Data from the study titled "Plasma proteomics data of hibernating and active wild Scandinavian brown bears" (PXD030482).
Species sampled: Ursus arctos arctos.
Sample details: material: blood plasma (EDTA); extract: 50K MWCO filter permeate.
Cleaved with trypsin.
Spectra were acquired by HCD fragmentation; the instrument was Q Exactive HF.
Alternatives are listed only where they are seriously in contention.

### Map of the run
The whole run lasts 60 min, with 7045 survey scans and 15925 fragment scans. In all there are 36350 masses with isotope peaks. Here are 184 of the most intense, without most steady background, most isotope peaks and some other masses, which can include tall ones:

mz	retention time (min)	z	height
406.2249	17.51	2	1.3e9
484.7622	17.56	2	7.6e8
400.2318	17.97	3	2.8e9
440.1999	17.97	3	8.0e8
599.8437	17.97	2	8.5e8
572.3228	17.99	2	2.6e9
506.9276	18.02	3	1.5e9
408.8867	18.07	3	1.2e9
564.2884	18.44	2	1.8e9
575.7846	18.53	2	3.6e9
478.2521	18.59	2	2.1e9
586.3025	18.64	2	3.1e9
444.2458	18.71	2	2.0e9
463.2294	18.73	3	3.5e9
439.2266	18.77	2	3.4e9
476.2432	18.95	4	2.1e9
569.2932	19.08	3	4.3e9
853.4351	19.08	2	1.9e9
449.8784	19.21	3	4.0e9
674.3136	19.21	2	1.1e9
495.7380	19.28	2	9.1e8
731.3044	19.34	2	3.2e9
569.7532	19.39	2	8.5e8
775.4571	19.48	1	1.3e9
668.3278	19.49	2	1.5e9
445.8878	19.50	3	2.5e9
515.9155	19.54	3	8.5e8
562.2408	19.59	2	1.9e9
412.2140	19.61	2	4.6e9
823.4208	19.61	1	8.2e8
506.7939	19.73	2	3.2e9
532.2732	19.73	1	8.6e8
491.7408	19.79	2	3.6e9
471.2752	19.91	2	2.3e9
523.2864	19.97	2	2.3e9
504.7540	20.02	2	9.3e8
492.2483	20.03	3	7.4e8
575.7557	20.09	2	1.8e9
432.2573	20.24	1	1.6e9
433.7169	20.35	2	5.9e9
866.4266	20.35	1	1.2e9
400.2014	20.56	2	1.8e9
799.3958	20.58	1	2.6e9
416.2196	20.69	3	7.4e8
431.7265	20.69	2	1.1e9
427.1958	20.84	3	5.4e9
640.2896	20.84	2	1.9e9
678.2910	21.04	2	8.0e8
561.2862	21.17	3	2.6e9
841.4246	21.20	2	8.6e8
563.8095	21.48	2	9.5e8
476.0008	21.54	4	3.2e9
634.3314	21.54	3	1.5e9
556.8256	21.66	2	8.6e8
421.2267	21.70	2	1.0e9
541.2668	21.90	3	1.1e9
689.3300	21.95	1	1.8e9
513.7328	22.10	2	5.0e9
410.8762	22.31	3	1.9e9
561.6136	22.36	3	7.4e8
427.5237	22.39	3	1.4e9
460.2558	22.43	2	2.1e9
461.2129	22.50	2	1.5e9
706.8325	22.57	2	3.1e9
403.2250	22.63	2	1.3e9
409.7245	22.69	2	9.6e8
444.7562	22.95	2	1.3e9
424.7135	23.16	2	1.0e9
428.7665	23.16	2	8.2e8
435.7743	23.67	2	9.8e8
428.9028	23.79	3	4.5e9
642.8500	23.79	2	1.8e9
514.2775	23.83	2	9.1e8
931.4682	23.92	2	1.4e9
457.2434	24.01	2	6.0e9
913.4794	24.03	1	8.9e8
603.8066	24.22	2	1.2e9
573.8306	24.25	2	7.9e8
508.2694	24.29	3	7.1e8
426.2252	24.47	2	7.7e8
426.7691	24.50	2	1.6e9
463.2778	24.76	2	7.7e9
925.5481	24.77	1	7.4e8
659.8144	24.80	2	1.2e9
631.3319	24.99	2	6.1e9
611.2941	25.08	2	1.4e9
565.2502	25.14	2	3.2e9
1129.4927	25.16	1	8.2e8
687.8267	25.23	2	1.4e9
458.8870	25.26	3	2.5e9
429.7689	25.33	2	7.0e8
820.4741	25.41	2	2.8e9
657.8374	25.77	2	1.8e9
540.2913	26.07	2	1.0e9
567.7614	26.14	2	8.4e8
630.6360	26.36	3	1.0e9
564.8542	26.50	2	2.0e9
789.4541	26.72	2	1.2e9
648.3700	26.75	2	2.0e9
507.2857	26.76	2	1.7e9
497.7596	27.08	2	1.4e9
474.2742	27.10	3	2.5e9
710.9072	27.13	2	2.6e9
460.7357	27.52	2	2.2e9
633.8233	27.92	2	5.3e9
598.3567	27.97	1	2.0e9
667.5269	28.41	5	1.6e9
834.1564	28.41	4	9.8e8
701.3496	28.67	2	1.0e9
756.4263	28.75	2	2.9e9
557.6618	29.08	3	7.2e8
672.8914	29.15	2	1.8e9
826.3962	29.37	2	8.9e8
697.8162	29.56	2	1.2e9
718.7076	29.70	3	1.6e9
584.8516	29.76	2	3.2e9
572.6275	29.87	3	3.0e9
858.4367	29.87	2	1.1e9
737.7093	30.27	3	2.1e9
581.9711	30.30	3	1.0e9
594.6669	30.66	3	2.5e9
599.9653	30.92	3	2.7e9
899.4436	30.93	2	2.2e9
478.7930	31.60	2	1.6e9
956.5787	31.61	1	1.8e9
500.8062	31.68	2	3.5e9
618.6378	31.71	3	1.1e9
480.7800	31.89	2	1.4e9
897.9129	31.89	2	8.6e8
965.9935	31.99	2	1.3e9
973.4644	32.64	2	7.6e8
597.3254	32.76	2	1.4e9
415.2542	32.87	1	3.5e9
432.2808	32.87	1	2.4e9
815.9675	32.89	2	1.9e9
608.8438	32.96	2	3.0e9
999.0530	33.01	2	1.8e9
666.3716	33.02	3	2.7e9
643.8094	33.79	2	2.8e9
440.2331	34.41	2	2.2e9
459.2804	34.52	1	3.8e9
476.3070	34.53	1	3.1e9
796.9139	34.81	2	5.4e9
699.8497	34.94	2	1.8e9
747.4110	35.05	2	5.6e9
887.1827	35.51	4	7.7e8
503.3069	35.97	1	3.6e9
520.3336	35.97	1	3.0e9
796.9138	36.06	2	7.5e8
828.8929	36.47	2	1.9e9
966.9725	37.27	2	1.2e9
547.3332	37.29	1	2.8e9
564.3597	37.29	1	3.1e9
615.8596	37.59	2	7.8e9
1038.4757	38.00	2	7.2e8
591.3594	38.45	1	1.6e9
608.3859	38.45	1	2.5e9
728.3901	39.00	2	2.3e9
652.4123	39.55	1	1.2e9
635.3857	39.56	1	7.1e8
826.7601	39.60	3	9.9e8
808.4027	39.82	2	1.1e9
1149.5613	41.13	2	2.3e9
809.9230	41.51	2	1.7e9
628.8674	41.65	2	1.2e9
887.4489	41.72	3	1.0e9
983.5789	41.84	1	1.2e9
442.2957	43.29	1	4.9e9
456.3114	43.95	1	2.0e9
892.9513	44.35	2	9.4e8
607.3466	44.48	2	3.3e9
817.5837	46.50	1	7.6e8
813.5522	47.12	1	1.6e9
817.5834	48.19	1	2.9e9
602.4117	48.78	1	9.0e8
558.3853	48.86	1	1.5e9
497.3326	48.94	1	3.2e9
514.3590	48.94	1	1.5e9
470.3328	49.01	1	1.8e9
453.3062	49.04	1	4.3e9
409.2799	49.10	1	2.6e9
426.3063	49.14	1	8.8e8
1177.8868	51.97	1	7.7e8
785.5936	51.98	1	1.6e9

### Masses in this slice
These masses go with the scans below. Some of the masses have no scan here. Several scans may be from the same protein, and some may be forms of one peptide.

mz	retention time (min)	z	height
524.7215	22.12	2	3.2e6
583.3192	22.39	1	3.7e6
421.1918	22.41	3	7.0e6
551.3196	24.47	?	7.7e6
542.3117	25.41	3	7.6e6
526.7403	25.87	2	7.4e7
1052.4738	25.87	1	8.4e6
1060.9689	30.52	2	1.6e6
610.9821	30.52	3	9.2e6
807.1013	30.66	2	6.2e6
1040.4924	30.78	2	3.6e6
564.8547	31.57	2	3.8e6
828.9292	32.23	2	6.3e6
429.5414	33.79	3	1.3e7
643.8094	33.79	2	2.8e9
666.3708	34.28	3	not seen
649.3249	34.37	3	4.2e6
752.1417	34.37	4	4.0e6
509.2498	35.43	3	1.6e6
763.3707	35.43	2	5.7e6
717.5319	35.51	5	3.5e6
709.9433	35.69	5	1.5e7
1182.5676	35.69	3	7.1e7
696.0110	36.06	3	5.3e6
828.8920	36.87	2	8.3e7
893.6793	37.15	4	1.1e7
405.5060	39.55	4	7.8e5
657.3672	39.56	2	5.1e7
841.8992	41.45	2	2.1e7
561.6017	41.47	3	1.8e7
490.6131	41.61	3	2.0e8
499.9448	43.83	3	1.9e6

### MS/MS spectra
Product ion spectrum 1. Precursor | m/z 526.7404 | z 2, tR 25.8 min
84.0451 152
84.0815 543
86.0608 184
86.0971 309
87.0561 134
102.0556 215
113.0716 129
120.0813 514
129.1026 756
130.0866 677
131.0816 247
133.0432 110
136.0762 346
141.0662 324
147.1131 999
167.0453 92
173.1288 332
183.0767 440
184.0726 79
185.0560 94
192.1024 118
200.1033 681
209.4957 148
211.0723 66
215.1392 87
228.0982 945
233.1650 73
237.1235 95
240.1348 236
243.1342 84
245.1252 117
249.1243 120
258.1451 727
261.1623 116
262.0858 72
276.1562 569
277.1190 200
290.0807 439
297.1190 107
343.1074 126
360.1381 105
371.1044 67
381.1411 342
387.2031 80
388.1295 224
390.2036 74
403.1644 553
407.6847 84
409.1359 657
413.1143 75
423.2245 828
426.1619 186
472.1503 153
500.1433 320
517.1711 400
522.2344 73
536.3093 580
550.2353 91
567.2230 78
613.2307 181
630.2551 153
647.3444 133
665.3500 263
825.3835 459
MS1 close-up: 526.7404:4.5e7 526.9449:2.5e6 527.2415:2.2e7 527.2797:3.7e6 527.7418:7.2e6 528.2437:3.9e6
Ions assigned:
147.1131,y1 +K
276.1562,y2 +E
423.2245,y3 +F
536.3093,y4 +L
665.3500,y5 +E
825.3835,y6 +C(cam)
228.0982,b2 +(+26)-SN
388.1295,b3 +C(cam)
517.1711,b4 +E
630.2551,b5 +L
129.1026,y1-H2O
130.0866,y1-NH3
258.1451,y2-H2O
647.3444,y5-H2O
211.0723,b2-NH3
371.1044,b3-NH3
500.1433,b4-NH3
613.2307,b5-NH3
86.0608,a1
200.1033,a2
360.1381,a3
215.1392,internal-EL-CO
233.1650,internal-LF-CO
243.1342,internal-EL
249.1243,internal-FE-CO
261.1623,internal-LF
262.0858,internal-C(cam)E-CO
277.1190,internal-FE
290.0807,internal-C(cam)E
390.2036,internal-ELF
403.1644,internal-C(cam)EL
550.2353,internal-C(cam)ELF
84.0451,E-H2O immonium
84.0815,K-NH3 immonium
86.0971,L/I immonium
87.0561,N immonium
102.0556,E immonium
120.0813,F immonium
133.0432,C(cam) immonium
Potential peptides: {"(+26)-SNC(cam)ELFEK": 0.85}
Source protein: Albumin (ALB, A0A384C9B0, Ursus maritimus)

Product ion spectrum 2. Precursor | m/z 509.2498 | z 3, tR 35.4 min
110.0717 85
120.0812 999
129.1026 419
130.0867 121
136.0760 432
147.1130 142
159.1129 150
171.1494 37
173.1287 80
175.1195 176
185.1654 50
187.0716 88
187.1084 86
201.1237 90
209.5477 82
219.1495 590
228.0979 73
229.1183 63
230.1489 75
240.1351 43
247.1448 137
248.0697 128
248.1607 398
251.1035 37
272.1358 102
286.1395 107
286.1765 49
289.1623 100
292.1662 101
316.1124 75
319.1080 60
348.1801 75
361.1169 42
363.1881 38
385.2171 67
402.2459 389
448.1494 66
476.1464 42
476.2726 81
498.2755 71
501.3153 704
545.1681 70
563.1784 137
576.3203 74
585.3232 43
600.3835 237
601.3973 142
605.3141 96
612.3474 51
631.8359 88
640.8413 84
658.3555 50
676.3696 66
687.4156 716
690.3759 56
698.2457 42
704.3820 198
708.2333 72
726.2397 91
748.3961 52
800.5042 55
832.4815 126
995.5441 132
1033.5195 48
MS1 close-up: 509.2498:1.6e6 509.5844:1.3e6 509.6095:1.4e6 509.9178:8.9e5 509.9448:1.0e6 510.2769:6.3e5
Ions assigned:
175.1195,y1 +R
289.1623,y2 +N
402.2459,y3 +L
501.3153,y4 +V
600.3835,y5 +V
687.4156,y6 +S
800.5042,y7 +L
248.0697,b2 +SC(cam)
319.1080,b3 +A
448.1494,b4 +E
563.1784,b5 +D
726.2397,b6 +Y
272.1358,y2-NH3
385.2171,y3-NH3
545.1681,b5-H2O
708.2333,b6-H2O
698.2457,a6
286.1765,internal-SVV
316.1124,internal-AED
361.1169,internal-C(cam)AE
476.1464,internal-C(cam)AED
136.0760,Y immonium
Potential peptides: {"SC(cam)AEDYLSVVLNR": 0.99}
Source protein: Albumin (ALB, A0A384C9B0, Ursus maritimus)

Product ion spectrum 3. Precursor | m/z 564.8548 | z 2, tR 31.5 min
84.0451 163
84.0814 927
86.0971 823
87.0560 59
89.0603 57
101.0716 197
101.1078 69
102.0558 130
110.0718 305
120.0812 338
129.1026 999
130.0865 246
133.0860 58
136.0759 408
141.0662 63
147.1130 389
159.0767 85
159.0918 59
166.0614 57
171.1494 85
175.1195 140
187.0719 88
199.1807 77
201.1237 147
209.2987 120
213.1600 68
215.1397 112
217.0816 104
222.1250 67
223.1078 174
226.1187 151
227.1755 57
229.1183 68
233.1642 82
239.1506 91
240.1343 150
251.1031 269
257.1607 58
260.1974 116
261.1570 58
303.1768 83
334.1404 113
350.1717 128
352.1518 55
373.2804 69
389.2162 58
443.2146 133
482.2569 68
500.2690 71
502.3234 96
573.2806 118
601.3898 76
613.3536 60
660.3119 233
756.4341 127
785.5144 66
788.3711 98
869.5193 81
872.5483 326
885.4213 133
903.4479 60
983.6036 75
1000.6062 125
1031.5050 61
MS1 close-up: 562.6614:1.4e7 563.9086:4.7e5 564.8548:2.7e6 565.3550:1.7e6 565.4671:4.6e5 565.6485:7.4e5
Ions assigned:
147.1130,y1 +K
260.1974,y2 +L
373.2804,y3 +L
502.3234,y4 +E
601.3898,y5 +V
785.5144,y7 +AL
872.5483,y8 +S
1000.6062,y9 +Q
257.1607,b2 +KQ
756.4341,b7
869.5193,b8 +L
129.1026,y1-H2O
130.0865,y1-NH3
239.1506,b2-H2O
240.1343,b2-NH3
101.1078,a1
84.0451,E-H2O immonium
84.0814,K-NH3 immonium
86.0971,L/I immonium
101.0716,Q immonium
102.0558,E immonium
Potential peptides: {"KQSALVELLK": 0.99}
Source protein: Albumin (ALB, A0A384C9B0, Ursus maritimus)

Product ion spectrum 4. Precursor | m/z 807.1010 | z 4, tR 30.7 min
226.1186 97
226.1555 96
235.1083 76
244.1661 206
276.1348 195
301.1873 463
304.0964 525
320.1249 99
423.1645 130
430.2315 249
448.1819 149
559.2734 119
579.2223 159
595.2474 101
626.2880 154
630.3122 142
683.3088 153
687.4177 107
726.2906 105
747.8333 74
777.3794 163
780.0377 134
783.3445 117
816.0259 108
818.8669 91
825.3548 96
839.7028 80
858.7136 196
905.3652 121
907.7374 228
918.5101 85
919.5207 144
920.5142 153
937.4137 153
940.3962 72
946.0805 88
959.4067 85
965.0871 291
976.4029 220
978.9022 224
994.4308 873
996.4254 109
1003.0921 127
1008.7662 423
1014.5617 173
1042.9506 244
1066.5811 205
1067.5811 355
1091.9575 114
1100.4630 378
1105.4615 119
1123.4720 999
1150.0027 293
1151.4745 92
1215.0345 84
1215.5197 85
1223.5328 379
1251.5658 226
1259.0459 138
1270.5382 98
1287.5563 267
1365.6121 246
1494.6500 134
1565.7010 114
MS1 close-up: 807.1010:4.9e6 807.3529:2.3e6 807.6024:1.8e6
Ions assigned:
244.1661,y2 +PK
301.1873,y3 +G
430.2315,y4 +E
559.2734,y5 +E
630.3122,y6 +A
777.3794,y7 +F
937.4137,y8 +C(cam)
994.4308,y9 +G
1123.4720,y10 +E
1251.5658,y11 +K
626.2880,y11(2+)
1365.6121,y12 +N
683.3088,y12(2+)
1494.6500,y13 +E
747.8333,y13(2+)
1565.7010,y14 +A
783.3445,y14(2+)
818.8669,y15(2+) +A
978.9022,y17(2+) +C(cam)C(cam)
1042.9506,y18(2+) +K
1100.4630,y19(2+) +D
1150.0027,y20(2+) +V
1223.5328,y21(2+) +F
816.0259,y21(3+)
1259.0459,y22(2+) +A
839.7028,y22(3+)
1287.5563,y23(2+) +G
858.7136,y23(3+)
907.7374,y24(3+) +F
946.0805,y25(3+) +D
965.0871,y26(3+) +G
1008.7662,y27(3+) +M
226.1555,y2-H2O
1105.4615,y10-H2O
1091.9575,y19-NH3(2+)
1215.0345,y21-NH3(2+)
1215.5197,b22-H2O(2+)
276.1348,internal-FGA
304.0964,internal-MGD
320.1249,internal-GDF
Potential peptides: {"TVMGDFGAFVDKC(cam)C(cam)AAENKEGC(cam)FAEEGPK selected as M+1": 0.99}
Source protein: Albumin (ALB, A0A384C9B0, Ursus maritimus)

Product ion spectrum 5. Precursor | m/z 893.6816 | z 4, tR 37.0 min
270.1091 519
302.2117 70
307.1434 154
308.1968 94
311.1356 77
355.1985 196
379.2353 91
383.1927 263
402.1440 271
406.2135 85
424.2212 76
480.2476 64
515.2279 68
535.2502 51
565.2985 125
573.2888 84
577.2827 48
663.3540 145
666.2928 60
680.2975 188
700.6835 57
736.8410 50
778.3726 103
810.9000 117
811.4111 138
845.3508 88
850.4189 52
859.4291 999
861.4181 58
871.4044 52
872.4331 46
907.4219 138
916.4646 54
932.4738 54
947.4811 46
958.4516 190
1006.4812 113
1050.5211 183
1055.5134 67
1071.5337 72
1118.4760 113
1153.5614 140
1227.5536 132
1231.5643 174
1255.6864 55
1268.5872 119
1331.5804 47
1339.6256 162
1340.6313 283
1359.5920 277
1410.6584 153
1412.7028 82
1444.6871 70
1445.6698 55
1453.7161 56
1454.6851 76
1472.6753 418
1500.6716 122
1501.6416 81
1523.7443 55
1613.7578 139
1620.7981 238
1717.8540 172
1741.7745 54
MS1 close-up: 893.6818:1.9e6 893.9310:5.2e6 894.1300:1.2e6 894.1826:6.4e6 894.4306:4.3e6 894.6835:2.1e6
Ions assigned:
307.1434,y2 +C(cam)K
406.2135,y3 +V
535.2502,y4 +E
663.3540,y5 +K
778.3726,y6 +D
907.4219,y7 +E
1006.4812,y8 +V
1153.5614,y9 +F
577.2827,y9(2+)
1268.5872,y10 +D
1339.6256,y11 +A
1410.6584,y12 +A
1523.7443,y13 +L
1620.7981,y14 +P
810.9000,y14(2+)
1717.8540,y15 +P
859.4291,y15(2+)
573.2888,y15(3+)
1050.5211,y19(2+)
700.6835,y19(3+)
402.1440,b3 +(+26)-SQC(cam)
515.2279,b4 +L
1359.5920,b11
680.2975,b11(2+)
1472.6753,b12 +L
736.8410,b12(2+)
1741.7745,b15 +PGD
850.4189,y15-H2O(2+)
1412.7028,y25-NH3(2+)
270.1091,internal-PGD
308.1968,internal-LPP
379.2353,internal-PPLA
383.1927,internal-LPGD
480.2476,internal-PGDLP
565.2985,internal-PPLAAD
Potential peptides: {"(+26)-SQC(cam)LSEVERDELPGDLPPLAADFVEDKEVC(cam)K": 0.80}
Source protein: Albumin (ALB, A0A384C9B0, Ursus maritimus), if the peptide is right

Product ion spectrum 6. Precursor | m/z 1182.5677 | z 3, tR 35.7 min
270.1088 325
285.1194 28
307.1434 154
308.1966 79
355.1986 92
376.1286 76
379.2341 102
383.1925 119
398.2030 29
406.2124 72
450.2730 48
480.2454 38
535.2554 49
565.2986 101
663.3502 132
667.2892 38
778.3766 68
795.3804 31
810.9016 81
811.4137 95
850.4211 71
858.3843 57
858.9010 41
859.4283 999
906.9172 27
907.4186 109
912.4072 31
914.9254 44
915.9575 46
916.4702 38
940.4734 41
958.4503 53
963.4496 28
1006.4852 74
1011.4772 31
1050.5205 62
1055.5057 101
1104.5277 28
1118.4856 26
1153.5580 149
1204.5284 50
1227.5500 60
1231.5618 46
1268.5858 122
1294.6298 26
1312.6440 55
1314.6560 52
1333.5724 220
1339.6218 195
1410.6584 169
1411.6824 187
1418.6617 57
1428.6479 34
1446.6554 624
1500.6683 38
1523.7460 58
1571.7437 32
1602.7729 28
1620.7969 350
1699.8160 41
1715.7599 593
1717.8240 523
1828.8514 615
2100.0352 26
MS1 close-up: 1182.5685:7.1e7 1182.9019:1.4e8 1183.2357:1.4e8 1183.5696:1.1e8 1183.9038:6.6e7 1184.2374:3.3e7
Ions assigned:
307.1434,y2 +C(cam)K
406.2124,y3 +V
535.2554,y4 +E
663.3502,y5 +K
778.3766,y6 +D
907.4186,y7 +E
1006.4852,y8 +V
1153.5580,y9 +F
1268.5858,y10 +D
1339.6218,y11 +A
1410.6584,y12 +A
1523.7460,y13 +L
1620.7969,y14 +P
810.9016,y14(2+)
859.4283,y15(2+) +P
2100.0352,y19
1050.5205,y19(2+)
376.1286,b3 +SQC(cam)
1204.5284,b10
1333.5724,b11 +E
667.2892,b11(2+)
1446.6554,b12 +L
1715.7599,b15 +PGD
858.3843,b15(2+)
1828.8514,b16 +L
914.9254,b16(2+)
963.4496,b17(2+) +P
1602.7729,y14-H2O
850.4211,y15-H2O(2+)
1428.6479,b12-H2O
1418.6617,a12
270.1088,internal-PGD
308.1966,internal-LPP
379.2341,internal-PPLA
383.1925,internal-LPGD
450.2730,internal-PPLAA
480.2454,internal-PGDLP
565.2986,internal-PPLAAD
Potential peptides: {"SQC(cam)LSEVERDELPGDLPPLAADFVEDKEVC(cam)K": 0.99}
Source protein: Albumin (ALB, A0A384C9B0, Ursus maritimus)

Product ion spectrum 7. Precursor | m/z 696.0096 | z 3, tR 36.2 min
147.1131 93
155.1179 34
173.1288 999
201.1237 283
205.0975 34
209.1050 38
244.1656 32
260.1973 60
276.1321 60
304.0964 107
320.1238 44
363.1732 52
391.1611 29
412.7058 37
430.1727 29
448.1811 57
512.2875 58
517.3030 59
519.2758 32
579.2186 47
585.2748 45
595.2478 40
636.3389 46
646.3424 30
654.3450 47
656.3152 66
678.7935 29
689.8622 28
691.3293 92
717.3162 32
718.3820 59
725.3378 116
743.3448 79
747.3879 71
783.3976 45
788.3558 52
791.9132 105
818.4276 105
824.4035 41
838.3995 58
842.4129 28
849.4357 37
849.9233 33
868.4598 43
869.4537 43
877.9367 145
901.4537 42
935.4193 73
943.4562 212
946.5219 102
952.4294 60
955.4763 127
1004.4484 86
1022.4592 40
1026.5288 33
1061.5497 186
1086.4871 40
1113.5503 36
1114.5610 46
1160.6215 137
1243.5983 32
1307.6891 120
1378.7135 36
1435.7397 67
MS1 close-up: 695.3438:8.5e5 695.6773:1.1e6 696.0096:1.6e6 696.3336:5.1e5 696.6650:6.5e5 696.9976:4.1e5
Ions assigned:
147.1131,y1 +K
636.3389,y6
783.3976,y7 +F
1086.4871,y10 +MGD
901.4537,b8
1113.5503,b10-H2O
1114.5610,b10-NH3
Potential peptides: {"ATEEQLKTVMGDFGAFVDK": 0.90}
Source protein: Albumin (ALB, A0A384C9B0, Ursus maritimus)
Another precursor seems to contribute: SLYHSEAFSINFGDTEAAK [z=3] - b2 201.1237, y5 519.2758, b6 717.3162, b7 788.3558, b8 935.4193, y9 952.4294, b9 1022.4592

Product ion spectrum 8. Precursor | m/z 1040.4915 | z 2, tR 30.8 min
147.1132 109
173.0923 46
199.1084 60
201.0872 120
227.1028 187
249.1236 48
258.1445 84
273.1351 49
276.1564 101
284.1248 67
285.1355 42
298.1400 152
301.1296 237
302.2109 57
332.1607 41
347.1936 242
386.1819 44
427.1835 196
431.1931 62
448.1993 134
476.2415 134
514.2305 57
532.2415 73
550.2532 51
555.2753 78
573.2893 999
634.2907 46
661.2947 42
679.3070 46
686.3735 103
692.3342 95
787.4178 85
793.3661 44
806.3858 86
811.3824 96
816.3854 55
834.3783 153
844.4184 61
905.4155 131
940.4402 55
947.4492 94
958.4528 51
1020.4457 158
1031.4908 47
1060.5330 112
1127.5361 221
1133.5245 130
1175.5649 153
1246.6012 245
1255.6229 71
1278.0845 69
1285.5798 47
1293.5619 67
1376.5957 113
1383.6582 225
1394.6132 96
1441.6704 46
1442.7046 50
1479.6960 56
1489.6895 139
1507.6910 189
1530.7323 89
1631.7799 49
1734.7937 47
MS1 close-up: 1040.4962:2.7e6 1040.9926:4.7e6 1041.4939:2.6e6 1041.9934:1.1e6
Ions assigned:
147.1132,y1 +K
276.1564,y2 +E
347.1936,y3 +A
476.2415,y4 +E
573.2893,y5 +P
686.3735,y6 +L
787.4178,y7 +T
947.4492,y8 +C(cam)
1060.5330,y9 +L
1175.5649,y10 +D
1246.6012,y11 +A
1383.6582,y12 +H
692.3342,y12(2+)
1530.7323,y13 +F
1631.7799,y14 +T
816.3854,y14(2+)
940.4402,y16(2+) +TF
201.0872,b2 +AE
550.2532,b5 +TFT
834.3783,b7 +FH
905.4155,b8 +A
1020.4457,b9 +D
1133.5245,b10 +L
1293.5619,b11 +C(cam)
1394.6132,b12 +T
1507.6910,b13 +L
258.1445,y2-H2O
555.2753,y5-H2O
284.1248,b3-H2O
431.1931,b4-H2O
532.2415,b5-H2O
679.3070,b6-H2O
1376.5957,b12-H2O
1489.6895,b13-H2O
173.0923,a2
806.3858,a7
1479.6960,a13
1031.4908,precursor-H2O(2+)
199.1084,internal-PE-CO
227.1028,internal-PE
249.1236,internal-TF
285.1355,internal-FH
298.1400,internal-PEA
386.1819,internal-TFH
427.1835,internal-PEAE
Potential peptides: {"AETFTFHADLC(cam)TLPEAEK": 0.99}
Source protein: Albumin (ALB, A0A384C9B0, Ursus maritimus)

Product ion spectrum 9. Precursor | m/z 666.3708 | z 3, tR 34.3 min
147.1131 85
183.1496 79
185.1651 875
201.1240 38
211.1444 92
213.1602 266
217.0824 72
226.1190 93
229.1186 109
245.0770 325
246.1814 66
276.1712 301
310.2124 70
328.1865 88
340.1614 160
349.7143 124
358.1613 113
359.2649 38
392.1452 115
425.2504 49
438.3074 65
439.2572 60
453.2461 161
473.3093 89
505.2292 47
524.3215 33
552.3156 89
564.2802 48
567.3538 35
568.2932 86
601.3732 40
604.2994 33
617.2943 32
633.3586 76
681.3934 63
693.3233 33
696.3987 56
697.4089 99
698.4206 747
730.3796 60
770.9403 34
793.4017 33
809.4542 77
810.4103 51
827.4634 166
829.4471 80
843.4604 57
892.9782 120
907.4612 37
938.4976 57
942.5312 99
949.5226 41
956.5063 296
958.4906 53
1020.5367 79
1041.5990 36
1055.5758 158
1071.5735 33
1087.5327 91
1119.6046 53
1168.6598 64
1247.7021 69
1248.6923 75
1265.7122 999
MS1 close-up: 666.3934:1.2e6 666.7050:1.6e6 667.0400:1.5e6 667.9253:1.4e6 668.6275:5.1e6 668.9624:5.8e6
Ions assigned:
147.1131,y1 +K
246.1814,y2 +V
359.2649,y3 +L
473.3093,y4 +N
601.3732,y5 +Q
698.4206,y6 +P
349.7143,y6(2+)
827.4634,y7 +E
956.5063,y8 +E
1055.5758,y9 +V
1168.6598,y10 +L
1265.7122,y11 +P
633.3586,y11(2+)
697.4089,y12(2+) +K
770.9403,y13(2+) +F
892.9782,y15(2+) +DE
949.5226,y16(2+) +L
213.1602,b2 +VL
328.1865,b3 +D
604.2994,b5 +EF
829.4471,b7 +KP
942.5312,b8 +L
1041.5990,b9 +V
681.3934,y6-NH3
809.4542,y7-H2O
938.4976,y8-H2O
1247.7021,y11-H2O
1248.6923,y11-NH3
185.1651,a2
183.1496,internal-PL-CO
201.1240,internal-LD-CO
211.1444,internal-PL
217.0824,internal-DE-CO
226.1190,internal-PQ
229.1186,internal-LD
245.0770,internal-DE
276.1712,internal-FK
310.2124,internal-PLV
340.1614,internal-PQN
358.1613,internal-LDE
392.1452,internal-DEF
438.3074,internal-KPLV
439.2572,internal-PLVE
453.2461,internal-PQNL
505.2292,internal-LDEF
552.3156,internal-PQNLV
Potential peptides: {"VLDEFKPLVEEPQNLVK": 0.99}
Source protein: Albumin (ALB, A0A384C9B0, Ursus maritimus)

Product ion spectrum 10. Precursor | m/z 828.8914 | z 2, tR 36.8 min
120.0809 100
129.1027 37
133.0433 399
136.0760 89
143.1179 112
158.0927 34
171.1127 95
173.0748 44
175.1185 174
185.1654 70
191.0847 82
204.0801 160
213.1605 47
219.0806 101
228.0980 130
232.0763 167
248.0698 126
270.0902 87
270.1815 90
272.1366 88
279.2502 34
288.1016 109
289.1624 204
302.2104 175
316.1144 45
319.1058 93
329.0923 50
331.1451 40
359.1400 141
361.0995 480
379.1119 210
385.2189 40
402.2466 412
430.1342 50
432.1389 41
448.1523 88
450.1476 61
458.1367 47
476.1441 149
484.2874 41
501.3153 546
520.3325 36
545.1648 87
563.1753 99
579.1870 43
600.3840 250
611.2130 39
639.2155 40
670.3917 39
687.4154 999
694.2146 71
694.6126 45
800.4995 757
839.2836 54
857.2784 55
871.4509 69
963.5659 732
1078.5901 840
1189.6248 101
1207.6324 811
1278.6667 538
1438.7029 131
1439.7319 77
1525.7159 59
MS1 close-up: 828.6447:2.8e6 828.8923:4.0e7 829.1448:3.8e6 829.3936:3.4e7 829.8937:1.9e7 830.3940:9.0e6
Compared with scan 2, this peptide measures about 131.04 Da heavier. The peaks in common include that scan's y1, y2, y3, y4, y5, y6 and y7. Shifted by that mass: scan 2's b2 to 379.1119 (b3 here), b3 to 450.1476 (b4 here), b4 to 579.1870 (b5 here), b5 to 694.2146 (b6 here), b6 to 857.2784 (b7 here).
Ions assigned:
175.1185,y1 +R
289.1624,y2 +N
402.2466,y3 +L
501.3153,y4 +V
600.3840,y5 +V
687.4154,y6 +S
800.4995,y7 +L
963.5659,y8 +Y
1078.5901,y9 +D
1207.6324,y10 +E
1278.6667,y11 +A
1438.7029,y12 +C(cam)
219.0806,b2 +MS
379.1119,b3 +C(cam)
450.1476,b4 +A
579.1870,b5 +E
694.2146,b6 +D
857.2784,b7 +Y
158.0927,y1-NH3
272.1366,y2-NH3
385.2189,y3-NH3
484.2874,y4-NH3
670.3917,y6-NH3
1189.6248,y10-H2O
361.0995,b3-H2O
432.1389,b4-H2O
191.0847,a2
185.1654,internal-VL-CO
204.0801,internal-C(cam)A-CO
213.1605,internal-VL
232.0763,internal-C(cam)A
248.0698,internal-SC(cam)
316.1144,internal-AED
319.1058,internal-SC(cam)A
448.1523,internal-SC(cam)AE
476.1441,internal-C(cam)AED
133.0433,C(cam) immonium
136.0760,Y immonium
Potential peptides: {"MSC(cam)AEDYLSVVLNR": 0.99}
Source protein: Albumin (ALB, A0A384C9B0, Ursus maritimus)

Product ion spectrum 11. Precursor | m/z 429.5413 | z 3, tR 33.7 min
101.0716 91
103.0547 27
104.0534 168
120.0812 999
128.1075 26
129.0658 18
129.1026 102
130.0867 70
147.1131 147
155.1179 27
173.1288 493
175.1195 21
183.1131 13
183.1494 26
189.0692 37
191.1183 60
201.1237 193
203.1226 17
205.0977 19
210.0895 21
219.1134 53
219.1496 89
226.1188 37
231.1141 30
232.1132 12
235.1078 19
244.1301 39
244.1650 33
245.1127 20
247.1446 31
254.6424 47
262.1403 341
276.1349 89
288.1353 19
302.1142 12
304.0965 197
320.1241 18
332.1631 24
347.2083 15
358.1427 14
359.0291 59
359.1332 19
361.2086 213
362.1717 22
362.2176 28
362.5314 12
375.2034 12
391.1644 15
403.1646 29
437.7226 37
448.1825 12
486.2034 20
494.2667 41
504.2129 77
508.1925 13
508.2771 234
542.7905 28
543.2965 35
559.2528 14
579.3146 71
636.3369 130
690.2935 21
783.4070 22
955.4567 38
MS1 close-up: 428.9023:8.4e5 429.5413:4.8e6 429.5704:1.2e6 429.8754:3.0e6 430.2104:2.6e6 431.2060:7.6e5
Relative to scan 7, the neutral mass is about 799.40 Da lighter. The peaks in common include that scan's y1, y6 and y7.
Ions assigned:
147.1131,y1 +K
262.1403,y2 +D
361.2086,y3 +V
508.2771,y4 +F
254.6424,y4(2+)
579.3146,y5 +A
636.3369,y6 +G
783.4070,y7 +F
955.4567,y9 +GD
201.1237,b2 +TV
332.1631,b3 +M
504.2129,b5 +GD
129.1026,y1-H2O
130.0867,y1-NH3
244.1301,y2-H2O
245.1127,y2-NH3
183.1131,b2-H2O
486.2034,b5-H2O
690.2935,b7-H2O
173.1288,a2
101.0716,internal-GA-CO
129.0658,internal-GA
189.0692,internal-MG
191.1183,internal-AF-CO
205.0977,internal-FG
219.1134,internal-AF
219.1496,internal-FV-CO
247.1446,internal-FV
276.1349,internal-FGA
304.0965,internal-MGD
320.1241,internal-GDF
362.1717,internal-FVD
375.2034,internal-GAFV
391.1644,internal-DFGA
403.1646,internal-VMGD
104.0534,M immonium
120.0812,F immonium
Potential peptides: {"TVMGDFGAFVDK": 0.99}
Source protein: Albumin (ALB, A0A384C9B0, Ursus maritimus)

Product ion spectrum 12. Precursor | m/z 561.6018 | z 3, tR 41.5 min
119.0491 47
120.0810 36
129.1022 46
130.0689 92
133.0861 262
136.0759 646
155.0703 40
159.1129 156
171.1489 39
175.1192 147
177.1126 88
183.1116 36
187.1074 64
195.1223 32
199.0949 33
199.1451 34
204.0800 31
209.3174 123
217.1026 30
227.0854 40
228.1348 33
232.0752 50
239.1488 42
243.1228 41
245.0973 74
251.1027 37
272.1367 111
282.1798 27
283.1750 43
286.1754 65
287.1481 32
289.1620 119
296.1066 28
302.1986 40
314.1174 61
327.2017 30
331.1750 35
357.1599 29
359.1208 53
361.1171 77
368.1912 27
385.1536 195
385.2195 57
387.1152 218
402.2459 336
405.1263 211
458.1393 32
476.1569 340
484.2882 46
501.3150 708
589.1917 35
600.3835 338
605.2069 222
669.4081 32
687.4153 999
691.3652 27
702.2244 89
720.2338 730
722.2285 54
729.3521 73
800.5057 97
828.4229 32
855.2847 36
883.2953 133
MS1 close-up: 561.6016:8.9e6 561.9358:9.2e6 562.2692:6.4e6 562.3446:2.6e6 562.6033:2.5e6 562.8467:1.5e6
Compared with scan 10, the neutral mass is about 26.02 Da heavier. Shared peaks include scan 10's y1, y2, y3, y4, y5, y6 and y7. Moved by the same mass: that scan's b2 to 245.0973, b3 to 405.1263, b5 to 605.2069, b6 to 720.2338, b7 to 883.2953.
Ions assigned:
175.1192,y1 +R
289.1620,y2 +N
402.2459,y3 +L
501.3150,y4 +V
600.3835,y5 +V
687.4153,y6 +S
800.5057,y7 +L
245.0973,b2 +(+26)-MS
405.1263,b3 +C(cam)
605.2069,b5 +AE
720.2338,b6 +D
883.2953,b7 +Y
272.1367,y2-NH3
385.2195,y3-NH3
484.2882,y4-NH3
669.4081,y6-H2O
227.0854,b2-H2O
387.1152,b3-H2O
702.2244,b6-H2O
130.0689,a1
217.1026,a2
159.1129,internal-SV-CO
171.1489,internal-VV-CO
187.1074,internal-SV
199.1451,internal-VV
204.0800,internal-C(cam)A-CO
228.1348,internal-LN
232.0752,internal-C(cam)A
286.1754,internal-SVV
327.2017,internal-VLN
361.1171,internal-C(cam)AE
136.0759,Y immonium
Potential peptides: {"(+26)-MSC(cam)AEDYLSVVLNR": 0.90}
Source protein: Albumin (ALB, A0A384C9B0, Ursus maritimus)

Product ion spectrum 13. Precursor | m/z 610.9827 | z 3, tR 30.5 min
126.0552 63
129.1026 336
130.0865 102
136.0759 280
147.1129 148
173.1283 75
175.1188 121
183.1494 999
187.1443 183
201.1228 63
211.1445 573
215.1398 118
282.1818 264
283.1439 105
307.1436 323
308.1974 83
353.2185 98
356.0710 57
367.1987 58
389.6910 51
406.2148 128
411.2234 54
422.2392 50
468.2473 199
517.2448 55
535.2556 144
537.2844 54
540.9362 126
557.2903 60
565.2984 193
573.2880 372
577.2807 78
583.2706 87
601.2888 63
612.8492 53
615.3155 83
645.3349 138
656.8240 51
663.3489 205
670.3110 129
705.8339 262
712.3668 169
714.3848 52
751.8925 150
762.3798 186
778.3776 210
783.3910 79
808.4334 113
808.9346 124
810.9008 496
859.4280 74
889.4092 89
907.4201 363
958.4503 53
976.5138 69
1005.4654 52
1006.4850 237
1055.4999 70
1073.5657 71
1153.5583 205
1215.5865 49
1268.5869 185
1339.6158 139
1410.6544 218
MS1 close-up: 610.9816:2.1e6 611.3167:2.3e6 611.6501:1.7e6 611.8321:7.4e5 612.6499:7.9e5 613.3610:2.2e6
Relative to scan 6, the neutral mass is about 1714.75 Da lighter. Recurring here: that scan's y7, y8, y9, y10, y11, y12, y14(2+) and y15(2+).
Ions assigned:
147.1129,y1 +K
307.1436,y2 +C(cam)
406.2148,y3 +V
535.2556,y4 +E
663.3489,y5 +K
778.3776,y6 +D
389.6910,y6(2+)
907.4201,y7 +E
1006.4850,y8 +V
1153.5583,y9 +F
577.2807,y9(2+)
1268.5869,y10 +D
1339.6158,y11 +A
670.3110,y11(2+)
1410.6544,y12 +A
705.8339,y12(2+)
762.3798,y13(2+) +L
810.9008,y14(2+) +P
540.9362,y14(3+)
859.4280,y15(2+) +P
573.2880,y15(3+)
211.1445,b2 +LP
308.1974,b3 +P
129.1026,y1-H2O
130.0865,y1-NH3
517.2448,y4-H2O
645.3349,y5-H2O
889.4092,y7-H2O
183.1494,a2
282.1818,internal-PLA
353.2185,internal-PLAA
468.2473,internal-PLAAD
565.2984,internal-PPLAAD
615.3155,internal-PLAADF
Potential peptides: {"LPPLAADFVEDKEVC(cam)K": 0.99}
Source protein: Albumin (ALB, A0A384C9B0, Ursus maritimus)

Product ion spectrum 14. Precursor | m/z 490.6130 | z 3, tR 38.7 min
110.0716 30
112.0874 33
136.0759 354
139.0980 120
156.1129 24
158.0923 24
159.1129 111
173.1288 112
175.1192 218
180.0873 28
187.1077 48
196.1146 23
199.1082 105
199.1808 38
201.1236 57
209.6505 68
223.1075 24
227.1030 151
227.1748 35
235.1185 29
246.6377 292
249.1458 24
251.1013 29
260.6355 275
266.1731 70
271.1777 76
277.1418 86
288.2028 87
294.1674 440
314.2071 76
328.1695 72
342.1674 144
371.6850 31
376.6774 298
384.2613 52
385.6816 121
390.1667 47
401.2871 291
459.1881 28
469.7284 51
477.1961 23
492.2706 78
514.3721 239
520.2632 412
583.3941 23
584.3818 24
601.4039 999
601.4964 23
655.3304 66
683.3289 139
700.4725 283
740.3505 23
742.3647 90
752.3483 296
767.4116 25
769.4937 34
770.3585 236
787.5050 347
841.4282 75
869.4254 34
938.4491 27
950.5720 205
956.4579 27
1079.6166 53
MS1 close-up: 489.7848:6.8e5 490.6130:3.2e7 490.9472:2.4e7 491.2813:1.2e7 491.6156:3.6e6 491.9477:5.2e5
Ions assigned:
175.1192,y1 +R
288.2028,y2 +L
401.2871,y3 +L
514.3721,y4 +L
601.4039,y5 +S
700.4725,y6 +V
787.5050,y7 +S
950.5720,y8 +Y
1079.6166,y9 +E
294.1674,b2 +RH
196.1146,b3(2+) +P
520.2632,b4 +E
260.6355,b4(2+)
683.3289,b5 +Y
342.1674,b5(2+)
770.3585,b6 +S
385.6816,b6(2+)
869.4254,b7 +V
956.4579,b8 +S
158.0923,y1-NH3
271.1777,y2-NH3
384.2613,y3-NH3
583.3941,y5-H2O
584.3818,y5-NH3
769.4937,y7-H2O
277.1418,b2-NH3
187.1077,b3-H2O(2+)
752.3483,b6-H2O
376.6774,b6-H2O(2+)
938.4491,b8-H2O
469.7284,b8-H2O(2+)
266.1731,a2
492.2706,a4
655.3304,a5
742.3647,a6
841.4282,a7
173.1288,internal-SL-CO
199.1082,internal-PE-CO
199.1808,internal-LL-CO
201.1236,internal-SL
223.1075,internal-YS-CO
227.1030,internal-PE
227.1748,internal-LL
235.1185,internal-HP
251.1013,internal-YS
314.2071,internal-SLL
390.1667,internal-PEY
477.1961,internal-PEYS
110.0716,H immonium
112.0874,R-NH3 immonium
136.0759,Y immonium
Potential peptides: {"RHPEYSVSLLLR": 0.99}
Source protein: Albumin (ALB, A0A384C9B0, Ursus maritimus)

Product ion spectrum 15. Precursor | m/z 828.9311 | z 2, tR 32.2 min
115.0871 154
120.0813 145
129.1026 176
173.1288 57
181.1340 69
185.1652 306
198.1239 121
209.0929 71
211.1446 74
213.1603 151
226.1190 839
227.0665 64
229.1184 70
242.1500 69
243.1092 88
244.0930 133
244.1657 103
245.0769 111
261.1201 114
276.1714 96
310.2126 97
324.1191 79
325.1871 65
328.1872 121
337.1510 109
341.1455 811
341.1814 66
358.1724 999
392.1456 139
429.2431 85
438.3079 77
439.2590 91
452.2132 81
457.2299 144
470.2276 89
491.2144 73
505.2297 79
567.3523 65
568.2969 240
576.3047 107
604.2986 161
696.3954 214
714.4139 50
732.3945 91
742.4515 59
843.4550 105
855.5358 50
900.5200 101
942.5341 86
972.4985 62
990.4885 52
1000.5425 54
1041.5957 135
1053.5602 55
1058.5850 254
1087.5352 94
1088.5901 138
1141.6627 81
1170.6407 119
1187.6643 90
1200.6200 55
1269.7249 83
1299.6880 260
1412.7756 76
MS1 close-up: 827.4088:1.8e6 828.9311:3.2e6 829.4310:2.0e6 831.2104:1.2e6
Relative to scan 9, this peptide measures about 340.24 Da lighter. Shared peaks include that scan's b2, b3, b5, b8 and b9. Moved by the same mass: scan 9's y6 to 358.1724 (y3 here).
Ions assigned:
261.1201,y2 +QN
358.1724,y3 +P
1053.5602,y9
1200.6200,y10 +F
213.1603,b2 +VL
328.1872,b3 +D
457.2299,b4 +E
604.2986,b5 +F
732.3945,b6 +K
942.5341,b8 +PL
1041.5957,b9 +V
1170.6407,b10 +E
1299.6880,b11 +E
243.1092,y2-H2O
244.0930,y2-NH3
341.1455,y3-NH3
185.1652,a2
576.3047,a5
198.1239,internal-PQ-CO
211.1446,internal-PL
226.1190,internal-PQ
227.0665,internal-DE-H2O
229.1184,internal-LD
245.0769,internal-DE
276.1714,internal-FK
310.2126,internal-PLV
392.1456,internal-DEF
438.3079,internal-KPLV
439.2590,internal-PLVE
505.2297,internal-LDEF
568.2969,internal-PLVEE
120.0813,F immonium
Potential peptides: {"VLDEFKPLVEEPQN": 0.99}
Source protein: Albumin (ALB, A0A384C9B0, Ursus maritimus)

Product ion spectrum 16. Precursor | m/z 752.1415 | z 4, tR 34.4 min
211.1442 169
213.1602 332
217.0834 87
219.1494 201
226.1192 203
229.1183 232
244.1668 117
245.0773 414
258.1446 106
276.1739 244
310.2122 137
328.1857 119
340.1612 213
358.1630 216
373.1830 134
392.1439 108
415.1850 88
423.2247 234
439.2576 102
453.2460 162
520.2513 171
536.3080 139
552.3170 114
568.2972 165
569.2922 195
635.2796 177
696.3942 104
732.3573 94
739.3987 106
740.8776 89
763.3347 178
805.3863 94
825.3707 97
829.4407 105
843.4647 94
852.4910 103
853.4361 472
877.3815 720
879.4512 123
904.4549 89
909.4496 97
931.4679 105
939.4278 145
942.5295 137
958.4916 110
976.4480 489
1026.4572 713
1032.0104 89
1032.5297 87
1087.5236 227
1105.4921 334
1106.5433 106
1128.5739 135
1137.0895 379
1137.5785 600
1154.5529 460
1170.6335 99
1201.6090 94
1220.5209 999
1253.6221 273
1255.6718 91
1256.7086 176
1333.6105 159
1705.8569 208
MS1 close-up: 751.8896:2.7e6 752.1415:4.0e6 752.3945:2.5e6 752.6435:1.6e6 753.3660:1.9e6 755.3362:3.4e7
Ions assigned:
423.2247,y3 +FEK
536.3080,y4 +L
939.4278,y7 +NC(cam)E
1026.4572,y8 +S
1154.5529,y9 +K
1253.6221,y10 +V
740.8776,y12(2+) +NL
1705.8569,y14 +PQ
853.4361,y14(2+)
569.2922,y14(3+)
1032.0104,y17(2+) +VEE
1137.0895,y19(2+) +PL
931.4679,y23(3+)
213.1602,b2 +VL
328.1857,b3 +D
829.4407,b7
942.5295,b8 +L
1170.6335,b10 +VE
258.1446,y2-H2O
732.3573,y12-NH3(2+)
909.4496,y15-NH3(2+)
1128.5739,y19-NH3(2+)
310.2122,internal-PLV
340.1612,internal-PQN
358.1630,internal-LDE
392.1439,internal-DEF
439.2576,internal-PLVE
453.2460,internal-PQNL
552.3170,internal-PQNLV
568.2972,internal-PLVEE
Potential peptides: {"VLDEFKPLVEEPQNLVKSNC(cam)ELFEK selected as M+1": 0.99}
Source protein: Albumin (ALB, A0A384C9B0, Ursus maritimus)

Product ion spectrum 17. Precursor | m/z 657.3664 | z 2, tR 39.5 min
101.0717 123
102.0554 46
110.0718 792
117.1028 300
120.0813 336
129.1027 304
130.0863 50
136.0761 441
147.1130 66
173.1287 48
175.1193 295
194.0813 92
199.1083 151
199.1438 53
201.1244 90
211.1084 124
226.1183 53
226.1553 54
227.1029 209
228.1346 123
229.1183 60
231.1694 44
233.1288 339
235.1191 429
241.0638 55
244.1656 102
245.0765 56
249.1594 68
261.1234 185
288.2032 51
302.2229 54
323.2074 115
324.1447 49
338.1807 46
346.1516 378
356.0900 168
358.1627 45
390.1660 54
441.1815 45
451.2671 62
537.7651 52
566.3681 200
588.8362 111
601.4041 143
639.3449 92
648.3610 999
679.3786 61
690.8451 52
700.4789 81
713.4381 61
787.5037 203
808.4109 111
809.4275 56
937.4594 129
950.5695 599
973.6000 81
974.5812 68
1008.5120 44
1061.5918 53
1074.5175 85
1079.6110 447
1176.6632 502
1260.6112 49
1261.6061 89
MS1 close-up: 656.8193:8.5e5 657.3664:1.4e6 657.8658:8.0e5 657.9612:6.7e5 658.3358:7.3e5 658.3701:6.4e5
Relative to scan 14, the neutral mass is about 156.10 Da lighter. Shared peaks include scan 14's y1, y2, y5, y6, y7, y8 and y9.
Ions assigned:
175.1193,y1 +R
288.2032,y2 +L
601.4041,y5 +SLL
700.4789,y6 +V
787.5037,y7 +S
950.5695,y8 +Y
1079.6110,y9 +E
1176.6632,y10 +P
588.8362,y10(2+)
235.1191,b2 +HP
1061.5918,y9-H2O
346.1516,b3-H2O
1008.5120,b9-H2O
648.3610,precursor-H2O(2+)
173.1287,internal-SL-CO
199.1083,internal-PE-CO
201.1244,internal-SL
227.1029,internal-PE
390.1660,internal-PEY
102.0554,E immonium
110.0718,H immonium
136.0761,Y immonium
Potential peptides: {"HPEYSVSLLLR": 0.99}
Source protein: Albumin (ALB, A0A384C9B0, Ursus maritimus)

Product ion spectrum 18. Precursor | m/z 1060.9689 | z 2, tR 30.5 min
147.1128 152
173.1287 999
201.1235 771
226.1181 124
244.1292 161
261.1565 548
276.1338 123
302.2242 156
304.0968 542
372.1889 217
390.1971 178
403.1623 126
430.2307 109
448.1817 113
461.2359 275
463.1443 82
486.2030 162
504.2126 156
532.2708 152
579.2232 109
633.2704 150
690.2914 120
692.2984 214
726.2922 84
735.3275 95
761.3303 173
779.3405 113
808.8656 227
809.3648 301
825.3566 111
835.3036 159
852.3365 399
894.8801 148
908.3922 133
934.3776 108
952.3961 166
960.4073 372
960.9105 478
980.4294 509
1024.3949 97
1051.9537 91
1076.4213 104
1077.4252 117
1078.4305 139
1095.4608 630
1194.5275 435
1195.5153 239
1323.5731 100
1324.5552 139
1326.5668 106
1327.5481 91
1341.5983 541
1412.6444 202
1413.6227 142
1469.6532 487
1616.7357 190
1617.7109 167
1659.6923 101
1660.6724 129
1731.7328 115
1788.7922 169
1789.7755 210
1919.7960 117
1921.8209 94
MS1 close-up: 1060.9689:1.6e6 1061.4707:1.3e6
Ions assigned:
147.1128,y1 +K
261.1565,y2 +N
390.1971,y3 +E
461.2359,y4 +A
532.2708,y5 +A
692.2984,y6 +C(cam)
852.3365,y7 +C(cam)
980.4294,y8 +K
1095.4608,y9 +D
1194.5275,y10 +V
1341.5983,y11 +F
1412.6444,y12 +A
1469.6532,y13 +G
735.3275,y13(2+)
1616.7357,y14 +F
808.8656,y14(2+)
1731.7328,y15 +D
1788.7922,y16 +G
894.8801,y16(2+)
1919.7960,y17 +M
960.4073,y17(2+)
201.1235,b2 +TV
504.2126,b5 +MGD
779.3405,b8 +FGA
1659.6923,b15
244.1292,y2-NH3
372.1889,y3-H2O
835.3036,y7-NH3
1077.4252,y9-H2O
1078.4305,y9-NH3
1323.5731,y11-H2O
1324.5552,y11-NH3
486.2030,b5-H2O
633.2704,b6-H2O
690.2914,b7-H2O
761.3303,b8-H2O
908.3922,b9-H2O
173.1287,a2
1051.9537,precursor-NH3(2+)
276.1338,internal-FGA
304.0968,internal-MGD
403.1623,internal-VMGD
463.1443,internal-C(cam)C(cam)AA
809.3648,y14(2+) 13C
960.9105,y17(2+) 13C
Potential peptides: {"TVMGDFGAFVDKC(cam)C(cam)AAENK selected as M+1": 0.99}
Source protein: Albumin (ALB, A0A384C9B0, Ursus maritimus)

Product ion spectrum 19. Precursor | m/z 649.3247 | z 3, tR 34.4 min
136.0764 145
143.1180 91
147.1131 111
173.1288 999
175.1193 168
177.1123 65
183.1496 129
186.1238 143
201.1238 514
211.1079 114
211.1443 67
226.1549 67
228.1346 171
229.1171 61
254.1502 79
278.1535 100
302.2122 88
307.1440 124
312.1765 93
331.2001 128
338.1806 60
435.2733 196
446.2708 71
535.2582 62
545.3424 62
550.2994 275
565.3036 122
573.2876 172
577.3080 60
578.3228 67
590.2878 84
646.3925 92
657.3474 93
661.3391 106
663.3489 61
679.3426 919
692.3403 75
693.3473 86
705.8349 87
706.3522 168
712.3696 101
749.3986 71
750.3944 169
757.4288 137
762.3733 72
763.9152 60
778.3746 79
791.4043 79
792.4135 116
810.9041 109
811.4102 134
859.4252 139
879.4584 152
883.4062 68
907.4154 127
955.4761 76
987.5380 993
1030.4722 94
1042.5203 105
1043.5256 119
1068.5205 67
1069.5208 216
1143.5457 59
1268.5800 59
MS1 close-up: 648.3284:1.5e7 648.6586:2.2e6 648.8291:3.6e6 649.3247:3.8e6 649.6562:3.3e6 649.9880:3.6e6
Compared with scan 13, the neutral mass is about 115.03 Da heavier. The peaks in common include scan 13's y6, y7, y10, y12(2+), y13(2+), y14(2+), y15(2+) and y15(3+).
Ions assigned:
147.1131,y1 +K
307.1440,y2 +C(cam)
535.2582,y4 +EV
663.3489,y5 +K
778.3746,y6 +D
907.4154,y7 +E
1268.5800,y10 +DFV
705.8349,y12(2+) +AA
762.3733,y13(2+) +L
810.9041,y14(2+) +P
859.4252,y15(2+) +P
573.2876,y15(3+)
229.1171,b2 +DL
706.3522,b13(2+)
211.1079,b2-H2O
811.4102,b15-H2O(2+)
201.1238,a2
Potential peptides: {"DLPPLAADFVEDKEVC(cam)K": 0.99}
Source protein: Albumin (ALB, A0A384C9B0, Ursus maritimus)

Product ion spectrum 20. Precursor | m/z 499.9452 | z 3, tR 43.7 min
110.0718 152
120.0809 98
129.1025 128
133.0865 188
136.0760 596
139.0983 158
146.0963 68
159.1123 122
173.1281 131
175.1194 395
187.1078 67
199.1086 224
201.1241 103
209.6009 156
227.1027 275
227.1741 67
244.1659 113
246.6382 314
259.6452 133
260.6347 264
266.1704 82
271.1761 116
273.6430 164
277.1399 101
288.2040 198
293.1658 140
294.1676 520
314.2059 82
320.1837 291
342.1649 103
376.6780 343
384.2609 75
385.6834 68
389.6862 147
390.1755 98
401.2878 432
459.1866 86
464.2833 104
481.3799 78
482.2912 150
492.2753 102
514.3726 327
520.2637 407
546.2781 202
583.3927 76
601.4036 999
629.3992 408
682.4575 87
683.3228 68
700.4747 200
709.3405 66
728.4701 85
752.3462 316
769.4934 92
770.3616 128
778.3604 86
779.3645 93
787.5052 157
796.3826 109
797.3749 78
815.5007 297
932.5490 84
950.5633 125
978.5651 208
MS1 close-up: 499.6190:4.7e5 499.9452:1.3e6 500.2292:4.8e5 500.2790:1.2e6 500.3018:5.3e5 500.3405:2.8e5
Against scan 14, the neutral mass is about 28.00 Da heavier. Shared peaks include scan 14's b5, b5(2+), b6, b6(2+), y1, y2, y3 and y4. Shifted by that mass: scan 14's y5 to 629.3992, y6 to 728.4701, y7 to 815.5007, y8 to 978.5651.
Ions assigned:
175.1194,y1 +R
288.2040,y2 +L
401.2878,y3 +L
514.3726,y4 +L
629.3992,y5 +S(fo)
728.4701,y6 +V
815.5007,y7 +S
978.5651,y8 +Y
294.1676,b2 +RH
520.2637,b4 +PE
260.6347,b4(2+)
683.3228,b5 +Y
342.1649,b5(2+)
770.3616,b6 +S
385.6834,b6(2+)
271.1761,y2-NH3
384.2609,y3-NH3
277.1399,b2-NH3
187.1078,b3-H2O(2+)
752.3462,b6-H2O
376.6780,b6-H2O(2+)
266.1704,a2
199.1086,internal-PE-CO
227.1027,internal-PE
227.1741,internal-LL
110.0718,H immonium
136.0760,Y immonium
Potential peptides: {"RHPEYSVS(fo)LLLR": 0.80}
Source protein: Albumin (ALB, A0A384C9B0, Ursus maritimus), if the peptide is right

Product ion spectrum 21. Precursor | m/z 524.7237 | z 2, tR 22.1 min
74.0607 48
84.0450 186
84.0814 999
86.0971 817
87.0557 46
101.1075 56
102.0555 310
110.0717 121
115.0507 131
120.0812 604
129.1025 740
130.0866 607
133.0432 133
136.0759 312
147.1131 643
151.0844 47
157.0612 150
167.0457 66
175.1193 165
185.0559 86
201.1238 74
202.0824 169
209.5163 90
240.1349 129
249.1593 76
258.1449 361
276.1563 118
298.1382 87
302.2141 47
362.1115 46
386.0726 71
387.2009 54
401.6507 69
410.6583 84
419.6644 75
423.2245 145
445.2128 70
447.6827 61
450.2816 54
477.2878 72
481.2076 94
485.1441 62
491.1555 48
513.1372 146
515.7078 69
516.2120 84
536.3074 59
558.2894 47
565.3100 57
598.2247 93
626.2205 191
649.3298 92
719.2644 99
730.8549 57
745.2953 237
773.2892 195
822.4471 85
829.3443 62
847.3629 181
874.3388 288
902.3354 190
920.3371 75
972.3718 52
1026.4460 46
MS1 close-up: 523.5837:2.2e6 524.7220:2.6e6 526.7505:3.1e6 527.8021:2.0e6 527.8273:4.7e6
Compared with scan 1, the neutral mass is about 4.03 Da lighter. The peaks in common include that scan's y1, y2, y3 and y4. Moved by the same mass: that scan's b4 to 513.1372, b5 to 626.2205.
Ions assigned:
147.1131,y1 +K
276.1563,y2 +E
423.2245,y3 +F
536.3074,y4 +L
847.3629,y6 +C(cam)E(na)
481.2076,y7(2+) +N
202.0824,b2 +SN
362.1115,b3 +C(cam)
513.1372,b4 +E(na)
626.2205,b5 +L
773.2892,b6 +F
902.3354,b7 +E
129.1025,y1-H2O
130.0866,y1-NH3
258.1449,y2-H2O
829.3443,y6-H2O
185.0559,b2-NH3
485.1441,a4
598.2247,a5
745.2953,a6
874.3388,a7
516.2120,precursor-NH3(2+)
84.0450,E-H2O immonium
84.0814,K-NH3 immonium
86.0971,L/I immonium
87.0557,N immonium
101.1075,K immonium
102.0555,E immonium
120.0812,F immonium
133.0432,C(cam) immonium
Potential peptides: {"SNC(cam)ELFEK + a sodium ion in place of a proton (+21.982 Da) (site open)": 0.90}
Source protein: Albumin (ALB, A0A384C9B0, Ursus maritimus)

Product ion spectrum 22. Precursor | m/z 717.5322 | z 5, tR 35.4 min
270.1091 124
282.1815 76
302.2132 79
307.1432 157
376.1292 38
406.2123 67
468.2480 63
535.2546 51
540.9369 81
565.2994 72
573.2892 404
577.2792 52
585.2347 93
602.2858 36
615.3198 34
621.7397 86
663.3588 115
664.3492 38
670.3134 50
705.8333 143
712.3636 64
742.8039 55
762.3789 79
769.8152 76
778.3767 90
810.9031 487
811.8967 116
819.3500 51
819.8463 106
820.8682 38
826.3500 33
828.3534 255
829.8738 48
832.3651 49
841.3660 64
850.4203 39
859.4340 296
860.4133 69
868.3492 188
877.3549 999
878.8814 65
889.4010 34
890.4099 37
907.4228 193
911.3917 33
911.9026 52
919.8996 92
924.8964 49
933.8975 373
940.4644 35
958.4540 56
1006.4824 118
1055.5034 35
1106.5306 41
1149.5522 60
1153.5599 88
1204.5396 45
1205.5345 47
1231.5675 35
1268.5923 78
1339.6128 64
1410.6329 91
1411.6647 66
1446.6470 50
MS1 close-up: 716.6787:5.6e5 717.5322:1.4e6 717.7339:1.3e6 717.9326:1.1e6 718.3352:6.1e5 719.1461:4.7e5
Relative to scan 6, this peptide measures about 37.94 Da heavier. Recurring here: scan 6's y6, y7, y8, y9, y10, y11, y14(2+) and y15(2+). Moved by the same mass, divided by the ion's charge: scan 6's b15(2+) to 877.3549, b16(2+) to 933.8975.
Ions assigned:
307.1432,y2 +C(cam)K
406.2123,y3 +V
535.2546,y4 +E
663.3588,y5 +K
778.3767,y6 +D
907.4228,y7 +E
1006.4824,y8 +V
1153.5599,y9 +F
577.2792,y9(2+)
1268.5923,y10 +D
1339.6128,y11 +A
670.3134,y11(2+)
705.8333,y12(2+) +A
762.3789,y13(2+) +L
810.9031,y14(2+) +P
540.9369,y14(3+)
859.4340,y15(2+) +P
573.2892,y15(3+)
376.1292,b3 +SQC(cam)
621.7397,b10(2+)
742.8039,b12(2+) +EL
819.8463,b14(2+) +PG
877.3549,b15(2+) +D
933.8975,b16(2+) +L
889.4010,y7-H2O
850.4203,y15-H2O(2+)
868.3492,b15-H2O(2+)
924.8964,b16-H2O(2+)
270.1091,internal-PGD
282.1815,internal-PLA
468.2480,internal-PLAAD
565.2994,internal-PPLAAD
890.4099,y7-H2O 13C
Potential peptides: {"SQC(cam)LSEVERDELPGDLPPLAADFVEDKEVC(cam)K + a calcium ion in place of two protons (+37.947 Da) (site open)": 0.90}
Source protein: Albumin (ALB, A0A384C9B0, Ursus maritimus)

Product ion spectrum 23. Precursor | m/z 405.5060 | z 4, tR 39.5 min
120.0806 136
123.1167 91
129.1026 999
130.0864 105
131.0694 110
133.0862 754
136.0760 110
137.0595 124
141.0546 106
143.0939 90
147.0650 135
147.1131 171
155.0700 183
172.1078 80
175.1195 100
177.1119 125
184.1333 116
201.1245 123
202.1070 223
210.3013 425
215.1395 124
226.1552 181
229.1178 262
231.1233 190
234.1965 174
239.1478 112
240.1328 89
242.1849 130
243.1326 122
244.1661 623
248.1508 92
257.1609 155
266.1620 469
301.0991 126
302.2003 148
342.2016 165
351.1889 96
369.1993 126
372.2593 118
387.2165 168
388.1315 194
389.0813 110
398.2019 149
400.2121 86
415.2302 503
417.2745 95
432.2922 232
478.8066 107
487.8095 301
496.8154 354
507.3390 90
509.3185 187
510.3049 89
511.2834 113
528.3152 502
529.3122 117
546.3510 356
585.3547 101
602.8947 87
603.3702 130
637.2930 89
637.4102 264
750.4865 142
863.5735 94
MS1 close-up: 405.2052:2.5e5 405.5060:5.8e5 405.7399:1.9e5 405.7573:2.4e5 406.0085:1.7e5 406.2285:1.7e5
Relative to scan 3, the neutral mass is about 490.30 Da heavier. Recurring here: that scan's b2 and y1. Moved by the same mass: scan 3's y2 to 750.4865 (y6 here), y3 to 863.5735 (y7 here).
Ions assigned:
147.1131,y1 +K
244.1661,y2 +P
372.2593,y3 +K
509.3185,y4 +H
637.4102,y5 +K
750.4865,y6 +L
863.5735,y7 +L
432.2922,y7(2+)
496.8154,y8(2+) +E
546.3510,y9(2+) +V
602.8947,y10(2+) +L
257.1609,b2 +KQ
415.2302,b4 +SA
528.3152,b5 +L
129.1026,y1-H2O
130.0864,y1-NH3
226.1552,y2-H2O
487.8095,y8-H2O(2+)
239.1478,b2-H2O
240.1328,b2-NH3
120.0806,b2-H2O(2+)
398.2019,b4-NH3
510.3049,b5-H2O
511.2834,b5-NH3
342.2016,internal-LVE
507.3390,internal-LKHK
Potential peptides: {"KQSALVELLKHKPK": 0.99}
Source protein: Albumin (ALB, A0A384C9B0, Ursus maritimus)

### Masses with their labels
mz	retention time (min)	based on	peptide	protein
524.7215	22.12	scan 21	SNC(cam)ELFEK and a sodium ion in place of a proton (+21.982 Da), position not fixed by the fragments	ALB
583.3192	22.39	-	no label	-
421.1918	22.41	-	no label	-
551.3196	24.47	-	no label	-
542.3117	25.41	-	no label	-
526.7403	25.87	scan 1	(+26)-SNC(cam)ELFEK	ALB
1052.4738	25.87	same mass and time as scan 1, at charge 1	(+26)-SNC(cam)ELFEK	ALB
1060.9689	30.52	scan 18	TVMGDFGAFVDKC(cam)C(cam)AAENK selected as M+1	ALB
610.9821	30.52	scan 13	LPPLAADFVEDKEVC(cam)K	ALB
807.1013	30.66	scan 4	TVMGDFGAFVDKC(cam)C(cam)AAENKEGC(cam)FAEEGPK selected as M+1	ALB
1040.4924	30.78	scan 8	AETFTFHADLC(cam)TLPEAEK	ALB
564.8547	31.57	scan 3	KQSALVELLK	ALB
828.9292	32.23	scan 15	VLDEFKPLVEEPQN	ALB
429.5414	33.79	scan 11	TVMGDFGAFVDK	ALB
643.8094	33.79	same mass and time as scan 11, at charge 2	TVMGDFGAFVDK	ALB
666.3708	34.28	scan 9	VLDEFKPLVEEPQNLVK	ALB
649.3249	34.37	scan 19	DLPPLAADFVEDKEVC(cam)K	ALB
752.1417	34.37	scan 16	VLDEFKPLVEEPQNLVKSNC(cam)ELFEK selected as M+1	ALB
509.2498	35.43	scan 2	SC(cam)AEDYLSVVLNR	ALB
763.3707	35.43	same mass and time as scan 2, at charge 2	SC(cam)AEDYLSVVLNR	ALB
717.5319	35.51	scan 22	SQC(cam)LSEVERDELPGDLPPLAADFVEDKEVC(cam)K and a calcium ion in place of two protons (+37.947 Da), position not fixed by the fragments	ALB
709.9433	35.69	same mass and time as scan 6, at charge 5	SQC(cam)LSEVERDELPGDLPPLAADFVEDKEVC(cam)K	ALB
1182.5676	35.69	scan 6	SQC(cam)LSEVERDELPGDLPPLAADFVEDKEVC(cam)K	ALB
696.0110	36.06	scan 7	ATEEQLKTVMGDFGAFVDK	ALB
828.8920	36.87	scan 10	MSC(cam)AEDYLSVVLNR	ALB
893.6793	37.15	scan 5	(+26)-SQC(cam)LSEVERDELPGDLPPLAADFVEDKEVC(cam)K (uncertain)	ALB, if the peptide is right
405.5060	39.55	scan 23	KQSALVELLKHKPK	ALB
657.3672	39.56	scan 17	HPEYSVSLLLR	ALB
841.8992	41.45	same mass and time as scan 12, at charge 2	(+26)-MSC(cam)AEDYLSVVLNR	ALB
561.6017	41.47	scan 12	(+26)-MSC(cam)AEDYLSVVLNR	ALB
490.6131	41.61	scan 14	RHPEYSVSLLLR	ALB
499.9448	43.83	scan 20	RHPEYSVS(fo)LLLR (uncertain)	ALB, if the peptide is right

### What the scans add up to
- Scans 1, 2, 3, 4, 6, 7, 8, 9, 10, 11, 12, 13, 14, 15, 16, 17, 18, 19, 21, 22 and 23: 18 peptides of Albumin (ALB, A0A384C9B0, Ursus maritimus). These scans cover residues 311-341, 361-372, 397-421, 470-483, 528-545 and 549-598 of its 608 residues. Scans 5 and 20 may belong here too.